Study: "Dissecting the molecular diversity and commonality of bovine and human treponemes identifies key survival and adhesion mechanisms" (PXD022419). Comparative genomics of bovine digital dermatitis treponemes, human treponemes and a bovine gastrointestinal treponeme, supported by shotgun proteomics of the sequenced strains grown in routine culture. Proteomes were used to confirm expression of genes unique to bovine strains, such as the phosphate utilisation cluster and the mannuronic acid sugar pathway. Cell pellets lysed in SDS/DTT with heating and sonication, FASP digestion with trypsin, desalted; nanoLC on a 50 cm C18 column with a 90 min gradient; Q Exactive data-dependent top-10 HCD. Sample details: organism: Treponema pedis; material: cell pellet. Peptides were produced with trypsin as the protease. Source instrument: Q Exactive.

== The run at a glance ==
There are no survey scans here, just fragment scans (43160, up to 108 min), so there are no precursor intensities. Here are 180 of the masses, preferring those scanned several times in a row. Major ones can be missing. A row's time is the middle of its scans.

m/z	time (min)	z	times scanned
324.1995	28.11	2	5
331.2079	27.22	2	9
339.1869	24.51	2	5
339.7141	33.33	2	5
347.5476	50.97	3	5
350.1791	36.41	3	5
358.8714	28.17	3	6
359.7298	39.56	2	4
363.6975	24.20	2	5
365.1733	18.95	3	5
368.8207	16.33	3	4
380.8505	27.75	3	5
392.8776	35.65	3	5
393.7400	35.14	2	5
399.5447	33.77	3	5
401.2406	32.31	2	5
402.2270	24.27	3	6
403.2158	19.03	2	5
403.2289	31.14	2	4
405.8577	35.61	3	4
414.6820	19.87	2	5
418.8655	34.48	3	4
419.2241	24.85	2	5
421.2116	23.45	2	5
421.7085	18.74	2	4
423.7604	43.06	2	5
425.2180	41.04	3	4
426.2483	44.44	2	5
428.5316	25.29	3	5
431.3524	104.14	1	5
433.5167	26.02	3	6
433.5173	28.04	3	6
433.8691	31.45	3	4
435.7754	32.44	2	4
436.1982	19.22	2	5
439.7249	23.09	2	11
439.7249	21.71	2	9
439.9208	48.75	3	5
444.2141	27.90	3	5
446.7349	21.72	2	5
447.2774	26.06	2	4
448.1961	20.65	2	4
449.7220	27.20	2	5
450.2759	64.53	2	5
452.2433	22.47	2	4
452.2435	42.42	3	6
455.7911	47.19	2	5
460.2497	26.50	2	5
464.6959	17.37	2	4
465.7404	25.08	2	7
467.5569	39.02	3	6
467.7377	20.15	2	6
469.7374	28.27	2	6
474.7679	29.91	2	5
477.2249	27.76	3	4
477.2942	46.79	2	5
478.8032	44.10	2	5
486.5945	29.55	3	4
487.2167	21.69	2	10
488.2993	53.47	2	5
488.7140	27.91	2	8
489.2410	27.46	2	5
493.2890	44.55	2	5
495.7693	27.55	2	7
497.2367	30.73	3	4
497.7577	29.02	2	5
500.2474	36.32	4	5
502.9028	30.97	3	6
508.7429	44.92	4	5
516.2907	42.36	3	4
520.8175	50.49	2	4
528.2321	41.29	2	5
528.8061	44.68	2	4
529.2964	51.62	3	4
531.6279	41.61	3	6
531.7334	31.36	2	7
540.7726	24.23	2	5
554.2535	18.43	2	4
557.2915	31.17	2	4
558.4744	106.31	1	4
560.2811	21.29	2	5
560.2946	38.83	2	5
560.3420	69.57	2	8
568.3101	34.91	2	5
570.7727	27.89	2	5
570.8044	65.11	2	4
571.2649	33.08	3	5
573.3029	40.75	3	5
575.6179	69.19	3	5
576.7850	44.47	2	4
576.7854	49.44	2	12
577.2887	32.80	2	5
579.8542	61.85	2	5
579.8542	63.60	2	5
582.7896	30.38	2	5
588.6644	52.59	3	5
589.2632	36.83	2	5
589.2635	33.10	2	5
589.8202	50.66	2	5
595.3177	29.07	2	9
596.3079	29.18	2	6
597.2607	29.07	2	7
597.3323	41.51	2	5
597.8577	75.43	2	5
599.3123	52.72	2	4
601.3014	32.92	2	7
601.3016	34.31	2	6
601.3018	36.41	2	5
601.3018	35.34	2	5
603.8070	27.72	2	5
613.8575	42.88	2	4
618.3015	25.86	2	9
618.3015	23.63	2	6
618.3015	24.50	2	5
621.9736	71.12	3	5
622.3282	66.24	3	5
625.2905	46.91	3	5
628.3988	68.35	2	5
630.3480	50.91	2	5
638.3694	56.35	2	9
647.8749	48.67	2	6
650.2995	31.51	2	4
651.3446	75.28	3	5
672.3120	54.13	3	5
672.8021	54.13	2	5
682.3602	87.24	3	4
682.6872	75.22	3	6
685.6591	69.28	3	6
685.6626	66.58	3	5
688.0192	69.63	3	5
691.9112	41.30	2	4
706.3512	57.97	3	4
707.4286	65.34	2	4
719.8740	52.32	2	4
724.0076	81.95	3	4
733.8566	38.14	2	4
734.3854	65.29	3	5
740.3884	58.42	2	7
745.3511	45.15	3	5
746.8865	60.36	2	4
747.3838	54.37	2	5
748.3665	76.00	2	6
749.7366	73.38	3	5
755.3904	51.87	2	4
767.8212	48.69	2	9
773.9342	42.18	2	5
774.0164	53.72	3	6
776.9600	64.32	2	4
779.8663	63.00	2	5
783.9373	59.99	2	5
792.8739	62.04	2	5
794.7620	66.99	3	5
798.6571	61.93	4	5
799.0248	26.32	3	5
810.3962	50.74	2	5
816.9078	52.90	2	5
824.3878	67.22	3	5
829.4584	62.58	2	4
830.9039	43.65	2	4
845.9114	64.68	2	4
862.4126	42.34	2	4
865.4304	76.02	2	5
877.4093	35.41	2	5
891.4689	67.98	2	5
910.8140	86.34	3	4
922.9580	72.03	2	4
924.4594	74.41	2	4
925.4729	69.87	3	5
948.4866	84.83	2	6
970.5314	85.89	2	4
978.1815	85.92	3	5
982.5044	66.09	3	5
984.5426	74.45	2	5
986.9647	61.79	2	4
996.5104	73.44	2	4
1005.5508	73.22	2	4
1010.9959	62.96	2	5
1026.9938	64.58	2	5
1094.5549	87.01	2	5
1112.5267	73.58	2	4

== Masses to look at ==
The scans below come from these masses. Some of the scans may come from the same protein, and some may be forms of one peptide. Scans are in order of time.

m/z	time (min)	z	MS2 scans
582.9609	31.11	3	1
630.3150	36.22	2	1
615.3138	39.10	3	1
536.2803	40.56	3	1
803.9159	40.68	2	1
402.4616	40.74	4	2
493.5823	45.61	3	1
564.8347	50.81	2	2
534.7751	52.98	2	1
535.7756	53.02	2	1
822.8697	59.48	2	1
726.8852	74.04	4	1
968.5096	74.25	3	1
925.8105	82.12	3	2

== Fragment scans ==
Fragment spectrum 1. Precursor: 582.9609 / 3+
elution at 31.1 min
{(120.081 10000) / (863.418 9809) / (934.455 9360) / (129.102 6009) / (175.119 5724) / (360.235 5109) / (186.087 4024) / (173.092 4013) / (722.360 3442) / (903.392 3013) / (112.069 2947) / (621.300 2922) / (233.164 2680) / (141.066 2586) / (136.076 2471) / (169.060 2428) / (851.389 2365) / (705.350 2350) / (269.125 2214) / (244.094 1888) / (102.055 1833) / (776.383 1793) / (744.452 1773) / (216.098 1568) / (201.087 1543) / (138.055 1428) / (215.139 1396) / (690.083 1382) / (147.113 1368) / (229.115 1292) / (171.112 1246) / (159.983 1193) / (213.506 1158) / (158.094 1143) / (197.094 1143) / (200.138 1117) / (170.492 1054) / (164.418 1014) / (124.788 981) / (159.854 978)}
Annotation: y1 +R at 175.119, y3 +GK at 360.235, y6 +TED at 705.350, y7 +A at 776.383, y8 +S at 863.418, y9 +A at 934.455, b2 +AN at 186.087, y14-NH3++ at 722.360, b2-NH3 at 169.060, b3-H2O at 269.125, a2 at 158.094, int AV at 171.112, int TA at 173.092, int NT at 216.098, int VE at 229.115, int EN at 244.094, imm E at 102.055
Possible sequences:
1. ANTAVENLASATEDGKR, 0.90
From: Methyl-accepting chemotaxis protein DmcB (dmcB, S5ZLD7, Treponema pedis)

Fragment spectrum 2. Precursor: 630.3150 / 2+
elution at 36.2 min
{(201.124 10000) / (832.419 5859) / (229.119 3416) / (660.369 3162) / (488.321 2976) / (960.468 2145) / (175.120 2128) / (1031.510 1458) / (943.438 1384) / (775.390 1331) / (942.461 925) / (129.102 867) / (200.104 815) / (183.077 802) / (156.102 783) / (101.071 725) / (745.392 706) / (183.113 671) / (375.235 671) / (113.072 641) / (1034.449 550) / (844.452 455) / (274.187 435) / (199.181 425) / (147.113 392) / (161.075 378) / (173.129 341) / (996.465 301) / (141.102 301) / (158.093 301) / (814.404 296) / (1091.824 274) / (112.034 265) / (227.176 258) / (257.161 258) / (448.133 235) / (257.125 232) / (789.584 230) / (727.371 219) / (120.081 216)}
Annotation: y1 +R at 175.120, y2 +V at 274.187, y3 +T at 375.235, y4 +L at 488.321, y6 +GD at 660.369, y7 +D at 775.390, y8 +G at 832.419, y9 +Q at 960.468, y10 +A at 1031.510, b2 +DI at 229.119, y1-NH3 at 158.093, y2-NH3 at 257.161, y8-H2O at 814.404, y9-H2O at 942.461, y9-NH3 at 943.438, a2 at 201.124, int AQ at 200.104, int AQG at 257.125, imm Q at 101.071
Possible sequences:
1. DIAQGDGDLTVR, 0.99
From: Methyl-accepting chemotaxis protein DmcB (dmcB, S5ZLD7, Treponema pedis)

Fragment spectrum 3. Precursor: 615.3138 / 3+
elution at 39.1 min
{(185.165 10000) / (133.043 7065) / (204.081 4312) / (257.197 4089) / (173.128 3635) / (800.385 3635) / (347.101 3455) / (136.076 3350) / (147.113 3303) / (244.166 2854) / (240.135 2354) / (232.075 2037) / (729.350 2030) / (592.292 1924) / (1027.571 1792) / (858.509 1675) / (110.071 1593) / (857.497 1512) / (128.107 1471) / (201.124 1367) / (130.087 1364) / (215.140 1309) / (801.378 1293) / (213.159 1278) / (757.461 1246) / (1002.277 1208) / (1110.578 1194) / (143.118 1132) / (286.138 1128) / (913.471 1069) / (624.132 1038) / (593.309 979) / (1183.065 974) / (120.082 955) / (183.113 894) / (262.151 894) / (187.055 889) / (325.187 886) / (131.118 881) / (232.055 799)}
Annotation: y1 +K at 147.113, y6 at 592.292, y7 +H at 729.350, y8 +A at 800.385, y9 +I at 913.471, b2 +VL at 213.159, y1-NH3 at 130.087, y11-NH3 at 1110.578, a2 at 185.165, int C[Carbamidomethyl]AD at 347.101, imm H at 110.071, imm C(cam) at 133.043
Possible sequences:
1. VLC[Carbamidomethyl]ADTGTIIAHGVDSSK, 0.90
From: Methyl-accepting chemotaxis protein DmcB (dmcB, S5ZLD7, Treponema pedis)

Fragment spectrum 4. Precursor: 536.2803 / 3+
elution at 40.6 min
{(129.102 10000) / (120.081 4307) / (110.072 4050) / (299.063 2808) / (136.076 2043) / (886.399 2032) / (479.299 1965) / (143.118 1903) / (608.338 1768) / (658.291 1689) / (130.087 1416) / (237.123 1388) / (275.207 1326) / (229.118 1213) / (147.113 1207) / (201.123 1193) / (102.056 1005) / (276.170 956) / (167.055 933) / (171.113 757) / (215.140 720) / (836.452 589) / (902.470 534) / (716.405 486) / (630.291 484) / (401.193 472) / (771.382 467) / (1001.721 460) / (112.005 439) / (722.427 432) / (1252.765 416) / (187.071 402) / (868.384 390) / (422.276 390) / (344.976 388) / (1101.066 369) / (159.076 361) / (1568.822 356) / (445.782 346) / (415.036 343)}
Annotation: y1 +K at 147.113, y2 +K at 275.207, y3 +F at 422.276, y4 +G at 479.299, y5 +E at 608.338, y7 +DL at 836.452, b7 at 658.291, b8 +L at 771.382, b9 +D at 886.399, y1-H2O at 129.102, y1-NH3 at 130.087, b9-H2O at 868.384, int TG at 159.076, int EG at 187.071, int LD-CO at 201.123, int LD at 229.118, int FK at 276.170, imm E at 102.056, imm H at 110.072, imm F at 120.081
Possible sequences:
1. GSFHTGALDLEGFKK, 0.99
From: Thioredoxin (TPE_1980, S6A8U8, Treponema pedis)

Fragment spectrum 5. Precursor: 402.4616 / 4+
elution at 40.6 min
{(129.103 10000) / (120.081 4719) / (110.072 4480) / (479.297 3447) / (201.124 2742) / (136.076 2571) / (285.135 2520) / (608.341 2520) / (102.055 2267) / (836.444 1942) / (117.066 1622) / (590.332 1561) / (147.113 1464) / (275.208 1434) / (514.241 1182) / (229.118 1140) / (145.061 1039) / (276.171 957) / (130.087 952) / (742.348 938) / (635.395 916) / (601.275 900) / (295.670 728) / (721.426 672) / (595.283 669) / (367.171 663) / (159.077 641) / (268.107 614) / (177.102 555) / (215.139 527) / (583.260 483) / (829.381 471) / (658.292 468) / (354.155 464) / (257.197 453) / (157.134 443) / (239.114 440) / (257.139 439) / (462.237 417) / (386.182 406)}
The same neutral mass as scan 4, at another charge and at about the same time. Shared peaks include scan 4's b7, y1, y2, y4, y5 and y7.
Annotation: y1 +K at 147.113, y2 +K at 275.208, y4 +GF at 479.297, y5 +E at 608.341, y6 +L at 721.426, y7 +D at 836.444, b2 +GS at 145.061, b7 at 658.292, y1-H2O at 129.103, y1-NH3 at 130.087, y2-H2O at 257.197, y5-H2O at 590.332, y5-H2O++ at 295.670, a2 at 117.066, int TG at 159.077, int LD-CO at 201.124, int LD at 229.118, int HT at 239.114, int FH-CO at 257.139, int FK at 276.171, int FH at 285.135, int HTGA at 367.171, int FHT at 386.182, int EGFK at 462.237, imm E at 102.055, imm H at 110.072, imm F at 120.081
Possible sequences:
1. GSFHTGALDLEGFKK, 0.99
From: Thioredoxin (TPE_1980, S6A8U8, Treponema pedis)

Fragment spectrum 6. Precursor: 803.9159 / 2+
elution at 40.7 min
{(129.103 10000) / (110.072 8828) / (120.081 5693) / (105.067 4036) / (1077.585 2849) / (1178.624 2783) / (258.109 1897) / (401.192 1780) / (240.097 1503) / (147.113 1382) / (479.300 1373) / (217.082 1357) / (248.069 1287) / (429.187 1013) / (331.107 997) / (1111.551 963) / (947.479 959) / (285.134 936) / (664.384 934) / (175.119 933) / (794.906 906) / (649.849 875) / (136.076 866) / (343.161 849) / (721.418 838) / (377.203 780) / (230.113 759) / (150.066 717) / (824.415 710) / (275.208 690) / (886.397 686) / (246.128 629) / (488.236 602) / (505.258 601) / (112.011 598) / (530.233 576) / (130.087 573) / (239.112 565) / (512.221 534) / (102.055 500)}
The same neutral mass as scan 5, in a different charge state and at about the same time. Shared peaks include that scan's y1, y2, y4 and y6.
Annotation: y1 +K at 147.113, y2 +K at 275.208, y4 +GF at 479.300, y6 +LE at 721.418, y10 at 1077.585, y11 +T at 1178.624, b4 at 429.187, b5 +T at 530.233, b9 at 886.397, y1-H2O at 129.103, y1-NH3 at 130.087, y12-NH3++ at 649.849, b5-H2O at 512.221, a4 at 401.192, parent-H2O++ at 794.906, int TGA at 230.113, int HT at 239.112, int FH at 285.134, imm E at 102.055, imm H at 110.072, imm F at 120.081
Possible sequences:
1. GSFHTGALDLEGFKK, 0.90
From: Thioredoxin (TPE_1980, S6A8U8, Treponema pedis)

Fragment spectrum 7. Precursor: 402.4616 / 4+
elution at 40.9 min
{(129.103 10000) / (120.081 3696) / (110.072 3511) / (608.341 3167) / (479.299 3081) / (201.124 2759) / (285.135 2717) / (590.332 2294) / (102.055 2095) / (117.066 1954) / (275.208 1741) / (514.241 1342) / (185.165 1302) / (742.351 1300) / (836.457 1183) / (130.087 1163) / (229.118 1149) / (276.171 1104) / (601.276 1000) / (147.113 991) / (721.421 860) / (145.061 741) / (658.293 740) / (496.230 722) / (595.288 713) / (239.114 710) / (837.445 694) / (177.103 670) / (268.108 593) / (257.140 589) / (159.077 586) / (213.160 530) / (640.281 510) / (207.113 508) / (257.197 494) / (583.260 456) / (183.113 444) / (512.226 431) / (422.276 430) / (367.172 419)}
The same precursor as scan 5 and at about the same time. The peaks in common include that scan's b2, b7, y1, y2, y4, y5, y6 and y7.
Annotation: y1 +K at 147.113, y2 +K at 275.208, y3 +F at 422.276, y4 +G at 479.299, y5 +E at 608.341, y6 +L at 721.421, y7 +D at 836.457, b2 +GS at 145.061, b7 at 658.293, y1-H2O at 129.103, y1-NH3 at 130.087, y2-H2O at 257.197, y5-H2O at 590.332, b5-H2O at 512.226, b7-H2O at 640.281, a2 at 117.066, int TG at 159.077, int LD-CO at 201.124, int LD at 229.118, int HT at 239.114, int FH-CO at 257.140, int FK at 276.171, int FH at 285.135, int HTGA at 367.172, imm E at 102.055, imm H at 110.072, imm F at 120.081
Possible sequences:
1. GSFHTGALDLEGFKK, 0.99
From: Thioredoxin (TPE_1980, S6A8U8, Treponema pedis)

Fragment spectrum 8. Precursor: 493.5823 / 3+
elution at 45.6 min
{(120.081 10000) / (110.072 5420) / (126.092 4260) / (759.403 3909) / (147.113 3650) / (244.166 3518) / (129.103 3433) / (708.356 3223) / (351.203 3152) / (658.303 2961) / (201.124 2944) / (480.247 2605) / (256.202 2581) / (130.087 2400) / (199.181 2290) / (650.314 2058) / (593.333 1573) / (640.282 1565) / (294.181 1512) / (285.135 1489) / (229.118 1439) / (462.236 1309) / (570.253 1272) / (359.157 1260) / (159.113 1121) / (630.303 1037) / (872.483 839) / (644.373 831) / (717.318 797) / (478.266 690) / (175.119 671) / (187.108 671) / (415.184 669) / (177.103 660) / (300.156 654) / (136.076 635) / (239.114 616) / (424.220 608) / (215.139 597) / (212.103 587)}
Compared with scan 6, this peptide measures about 128.09 Da lighter. Shared peaks include scan 6's y1. Moved by the same mass: scan 6's y4 to 351.203 (y3 here), y6 to 593.333 (y5 here).
Annotation: y1 +K at 147.113, y2 +F at 294.181, y3 +G at 351.203, y4 +E at 480.247, y5 +L at 593.333, y6 +D at 708.356, b7 at 658.303, y1-H2O at 129.103, y1-NH3 at 130.087, y4-H2O at 462.236, b7-H2O at 640.282, a7 at 630.303, int LD-CO at 201.124, int LD at 229.118, int HT at 239.114, int FH at 285.135, int ALD at 300.156, int DLEG at 415.184, imm H at 110.072, imm F at 120.081
Possible sequences:
1. GSFHTGALDLEGFK, 0.99
From: Thioredoxin (TPE_1980, S6A8U8, Treponema pedis)
Likely also present: KDDPNFLGDFSPK, charge 3, m/z 493.91; its peaks: y2 at 244.166, b3 at 359.157, y4 at 478.266, b5 at 570.253, y6 at 650.314, b6 at 717.318

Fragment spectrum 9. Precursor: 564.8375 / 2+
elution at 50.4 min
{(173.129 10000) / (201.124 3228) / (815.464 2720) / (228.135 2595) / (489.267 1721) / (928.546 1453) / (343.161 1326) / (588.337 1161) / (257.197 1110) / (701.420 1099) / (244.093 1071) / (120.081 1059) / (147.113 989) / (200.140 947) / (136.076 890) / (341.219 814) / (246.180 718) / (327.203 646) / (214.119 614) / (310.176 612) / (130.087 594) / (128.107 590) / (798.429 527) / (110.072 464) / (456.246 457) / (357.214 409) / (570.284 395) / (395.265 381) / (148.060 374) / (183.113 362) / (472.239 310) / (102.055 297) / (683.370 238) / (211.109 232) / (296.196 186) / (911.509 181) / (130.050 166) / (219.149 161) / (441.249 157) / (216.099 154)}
Annotation: y1 +K at 147.113, y2 +V at 246.180, y4 +NE at 489.267, y5 +V at 588.337, y6 +L at 701.420, y7 +N at 815.464, y8 +I at 928.546, b2 +SI at 201.124, y1-NH3 at 130.087, y3-H2O at 357.214, y4-NH3 at 472.239, y7-NH3 at 798.429, b2-H2O at 183.113, b3-H2O at 296.196, a2 at 173.129, int IN-CO at 200.140, int VN at 214.119, int NE-CO at 216.099, int IN at 228.135, int NE at 244.093, int NLV at 327.203, int IIN at 341.219, int VNE at 343.161, int NLVN at 441.249, int LVNE at 456.246, imm E at 102.055
Possible sequences:
1. SIINLVNEVK, 0.99
From: Methyl-accepting chemotaxis protein DmcB (dmcB, S5ZLD7, Treponema pedis)

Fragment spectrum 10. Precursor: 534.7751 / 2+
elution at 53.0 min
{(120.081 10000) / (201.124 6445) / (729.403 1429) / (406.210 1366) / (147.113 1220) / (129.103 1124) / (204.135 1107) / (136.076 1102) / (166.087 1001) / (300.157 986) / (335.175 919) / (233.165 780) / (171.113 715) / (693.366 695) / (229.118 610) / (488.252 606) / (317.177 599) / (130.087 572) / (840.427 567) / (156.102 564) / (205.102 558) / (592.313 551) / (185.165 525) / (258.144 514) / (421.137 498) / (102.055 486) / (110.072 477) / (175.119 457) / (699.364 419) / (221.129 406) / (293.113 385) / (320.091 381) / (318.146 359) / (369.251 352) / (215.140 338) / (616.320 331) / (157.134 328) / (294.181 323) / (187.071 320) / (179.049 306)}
Annotation: y1 +K at 147.113, y2 +G at 204.135, y3 +M at 335.175, y4 +A at 406.210, y6 +SV at 592.313, y7 +T at 693.366, y8 +F at 840.427, b2 +DI at 229.118, y1-H2O at 129.103, y1-NH3 at 130.087, y3-NH3 at 318.146, y5-NH3 at 488.252, a2 at 201.124, int VA at 171.113, int SVA at 258.144, imm F at 120.081
Possible sequences:
1. DIFTSVAMGK, 0.99
From: Methyl-accepting chemotaxis protein DmcB (dmcB, S5ZLD7, Treponema pedis)

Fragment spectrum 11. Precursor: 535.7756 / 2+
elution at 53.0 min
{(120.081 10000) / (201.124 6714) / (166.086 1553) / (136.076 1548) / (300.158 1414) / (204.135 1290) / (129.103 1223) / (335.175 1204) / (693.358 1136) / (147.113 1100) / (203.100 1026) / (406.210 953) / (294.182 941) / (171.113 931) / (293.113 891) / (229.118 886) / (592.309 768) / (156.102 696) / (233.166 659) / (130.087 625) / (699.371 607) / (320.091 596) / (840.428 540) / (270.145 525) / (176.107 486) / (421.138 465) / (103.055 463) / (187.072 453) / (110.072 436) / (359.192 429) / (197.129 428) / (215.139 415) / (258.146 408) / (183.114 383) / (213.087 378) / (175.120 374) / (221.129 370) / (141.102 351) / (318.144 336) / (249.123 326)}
Annotation: y1 +K at 147.113, y2 +G at 204.135, y3 +M at 335.175, y4 +A at 406.210, y6 +SV at 592.309, y7 +T at 693.358, y8 +F at 840.428, b2 +DI at 229.118, y1-H2O at 129.103, y1-NH3 at 130.087, y3-NH3 at 318.144, a2 at 201.124, int VA at 171.113, int FT-CO at 221.129, int FT at 249.123, int SVA at 258.146, int TSVA at 359.192, imm F at 120.081
Possible sequences:
1. DIFTSVAMGK selected as M+2, 0.99
From: Methyl-accepting chemotaxis protein DmcB (dmcB, S5ZLD7, Treponema pedis)

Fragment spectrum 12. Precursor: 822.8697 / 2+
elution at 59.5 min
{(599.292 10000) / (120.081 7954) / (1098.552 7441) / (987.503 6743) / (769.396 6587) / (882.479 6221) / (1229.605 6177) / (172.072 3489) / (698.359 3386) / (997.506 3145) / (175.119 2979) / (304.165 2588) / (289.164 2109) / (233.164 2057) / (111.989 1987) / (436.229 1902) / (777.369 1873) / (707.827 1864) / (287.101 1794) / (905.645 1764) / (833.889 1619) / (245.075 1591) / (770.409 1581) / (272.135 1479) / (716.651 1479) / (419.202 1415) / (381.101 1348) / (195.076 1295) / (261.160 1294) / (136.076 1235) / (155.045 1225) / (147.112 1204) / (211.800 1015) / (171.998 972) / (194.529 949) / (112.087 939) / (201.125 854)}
Annotation: y1 +R at 175.119, y2 +N at 289.164, y3 +F at 436.229, y4 +Y at 599.292, y5 +V at 698.359, y6 +A at 769.396, y7 +L at 882.479, y8 +D at 997.506, y9 +T at 1098.552, y10 +M at 1229.605, b2 +GN at 172.072, b3 +D at 287.101, y2-NH3 at 272.135, y3-NH3 at 419.202, b2-NH3 at 155.045, int DE at 245.075, imm R-NH3 at 112.087, imm F at 120.081, imm Y at 136.076
Possible sequences:
1. GNDEMTDLAVYFNR, 0.99
From: Methyl-accepting chemotaxis protein DmcB (dmcB, S5ZLD7, Treponema pedis)

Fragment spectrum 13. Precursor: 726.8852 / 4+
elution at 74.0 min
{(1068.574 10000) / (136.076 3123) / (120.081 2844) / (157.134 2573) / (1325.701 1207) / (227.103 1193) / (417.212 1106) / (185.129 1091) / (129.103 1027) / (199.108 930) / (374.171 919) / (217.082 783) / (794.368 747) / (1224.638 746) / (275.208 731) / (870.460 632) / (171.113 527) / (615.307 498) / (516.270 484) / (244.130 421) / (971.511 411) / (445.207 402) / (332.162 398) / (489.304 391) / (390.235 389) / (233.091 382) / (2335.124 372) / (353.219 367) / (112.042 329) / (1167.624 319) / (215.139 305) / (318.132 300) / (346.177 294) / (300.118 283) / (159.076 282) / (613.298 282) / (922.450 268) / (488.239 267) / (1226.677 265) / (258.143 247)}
Annotation: y2 +KK at 275.208, y3 +D at 390.235, y4 +V at 489.304, y7 +SFF at 870.460, y8 +T at 971.511, y9 +P at 1068.574, y10 +V at 1167.624, y11 +G at 1224.638, y12 +T at 1325.701, b2 +AL at 185.129, y1-H2O at 129.103, b4-H2O at 417.212, a2 at 157.134, int TG at 159.076, int AV at 171.113, int PT at 199.108, int TL at 215.139, int TD at 217.082, int PE at 227.103, int DK at 244.130, int TGV at 258.143, int PEF at 374.171, int PEFA at 445.207, imm F at 120.081, imm Y at 136.076
Possible sequences:
1. ALYSVPEFAAVTDTLTGVPTSFFVDKK selected as M+1, 0.90
From: Thioredoxin (TPE_1980, S6A8U8, Treponema pedis)

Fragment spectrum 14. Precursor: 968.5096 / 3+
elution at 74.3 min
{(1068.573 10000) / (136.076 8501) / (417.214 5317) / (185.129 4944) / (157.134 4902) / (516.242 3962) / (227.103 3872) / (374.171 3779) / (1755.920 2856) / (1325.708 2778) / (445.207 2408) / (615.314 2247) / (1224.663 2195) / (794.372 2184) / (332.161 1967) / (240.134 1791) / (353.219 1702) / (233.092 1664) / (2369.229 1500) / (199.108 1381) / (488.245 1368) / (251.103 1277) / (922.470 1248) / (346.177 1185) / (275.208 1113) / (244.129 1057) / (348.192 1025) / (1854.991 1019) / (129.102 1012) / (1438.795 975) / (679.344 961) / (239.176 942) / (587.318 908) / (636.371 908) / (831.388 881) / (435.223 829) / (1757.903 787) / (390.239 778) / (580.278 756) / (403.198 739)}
Annotation: y2 +KK at 275.208, y3 +D at 390.239, y5 +FV at 636.371, y9 at 1068.573, y11 +GV at 1224.663, y12 +T at 1325.708, y13 +L at 1438.795, y16 +TDT at 1755.920, y17 +V at 1854.991, b2 +AL at 185.129, b3 +Y at 348.192, b4 +S at 435.223, y1-H2O at 129.102, b4-H2O at 417.214, a2 at 157.134, int PT at 199.108, int PE at 227.103, int YS-H2O at 233.092, int DK at 244.129, int YS at 251.103, int PEF at 374.171, int PEFA at 445.207, int PEFAA at 516.242, int PTSFF at 580.278, int PEFAAV at 615.314, int PTSFFV at 679.344, imm Y at 136.076
Possible sequences:
1. ALYSVPEFAAVTDTLTGVPTSFFVDKK, 0.90
From: Thioredoxin (TPE_1980, S6A8U8, Treponema pedis)

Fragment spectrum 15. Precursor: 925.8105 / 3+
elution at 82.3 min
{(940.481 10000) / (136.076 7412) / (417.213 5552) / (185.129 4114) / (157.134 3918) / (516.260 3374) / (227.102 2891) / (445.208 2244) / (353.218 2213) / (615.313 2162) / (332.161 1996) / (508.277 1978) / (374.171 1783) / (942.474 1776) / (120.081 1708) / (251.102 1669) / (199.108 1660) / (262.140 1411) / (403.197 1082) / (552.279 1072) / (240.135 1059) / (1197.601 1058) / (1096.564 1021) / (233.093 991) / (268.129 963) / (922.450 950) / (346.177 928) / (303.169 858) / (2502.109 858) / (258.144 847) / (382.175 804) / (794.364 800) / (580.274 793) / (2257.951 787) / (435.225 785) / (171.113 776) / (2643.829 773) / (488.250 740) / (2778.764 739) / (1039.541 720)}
Compared with scan 14, the neutral mass is about 128.10 Da lighter. Shared peaks include that scan's b2 and b4. Moved by the same mass: scan 14's y3 to 262.140 (y2 here), y5 to 508.277 (y4 here), y9 to 940.481 (y8 here), y11 to 1096.564 (y10 here), y12 to 1197.601 (y11 here).
Annotation: y2 +DK at 262.140, y4 +FV at 508.277, y8 at 940.481, y9 +V at 1039.541, y10 +G at 1096.564, y11 +T at 1197.601, b2 +AL at 185.129, b4 +YS at 435.225, b4-H2O at 417.213, a2 at 157.134, int AV at 171.113, int PT at 199.108, int PE at 227.102, int YS-H2O at 233.093, int TGV-H2O at 240.135, int YS at 251.102, int TGV at 258.144, int PEF at 374.171, int SFF at 382.175, int PEFA at 445.208, int PTSFF at 580.274, int PEFAAV at 615.313, imm F at 120.081, imm Y at 136.076
Possible sequences:
1. ALYSVPEFAAVTDTLTGVPTSFFVDK, 0.90
From: Thioredoxin (TPE_1980, S6A8U8, Treponema pedis)

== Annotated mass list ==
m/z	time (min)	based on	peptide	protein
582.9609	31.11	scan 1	ANTAVENLASATEDGKR	dmcB
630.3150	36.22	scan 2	DIAQGDGDLTVR	dmcB
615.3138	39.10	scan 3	VLC[Carbamidomethyl]ADTGTIIAHGVDSSK	dmcB
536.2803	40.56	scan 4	GSFHTGALDLEGFKK	Thioredoxin (S6A8U8)
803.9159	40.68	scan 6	GSFHTGALDLEGFKK	Thioredoxin (S6A8U8)
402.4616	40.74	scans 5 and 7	GSFHTGALDLEGFKK	Thioredoxin (S6A8U8)
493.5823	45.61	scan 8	GSFHTGALDLEGFK	Thioredoxin (S6A8U8)
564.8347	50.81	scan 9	SIINLVNEVK	dmcB
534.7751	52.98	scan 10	DIFTSVAMGK	dmcB
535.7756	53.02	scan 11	DIFTSVAMGK selected as M+2	dmcB
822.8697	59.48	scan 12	GNDEMTDLAVYFNR	dmcB
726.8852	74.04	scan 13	ALYSVPEFAAVTDTLTGVPTSFFVDKK selected as M+1	Thioredoxin (S6A8U8)
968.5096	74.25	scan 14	ALYSVPEFAAVTDTLTGVPTSFFVDKK	Thioredoxin (S6A8U8)
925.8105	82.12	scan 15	ALYSVPEFAAVTDTLTGVPTSFFVDK	Thioredoxin (S6A8U8)

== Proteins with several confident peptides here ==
- Scans 1, 2, 3, 9, 10, 11 and 12: 6 peptides of Methyl-accepting chemotaxis protein DmcB (dmcB, S5ZLD7, Treponema pedis). These scans cover residues 243-260, 274-283, 372-383, 388-401, 511-527 and 731-740 of its 744 residues.
- Scans 4, 5, 6, 7, 8, 13, 14 and 15: 4 peptides of Thioredoxin (TPE_1980, S6A8U8, Treponema pedis). These scans cover residues 151-177 and 183-197 of its 208 residues.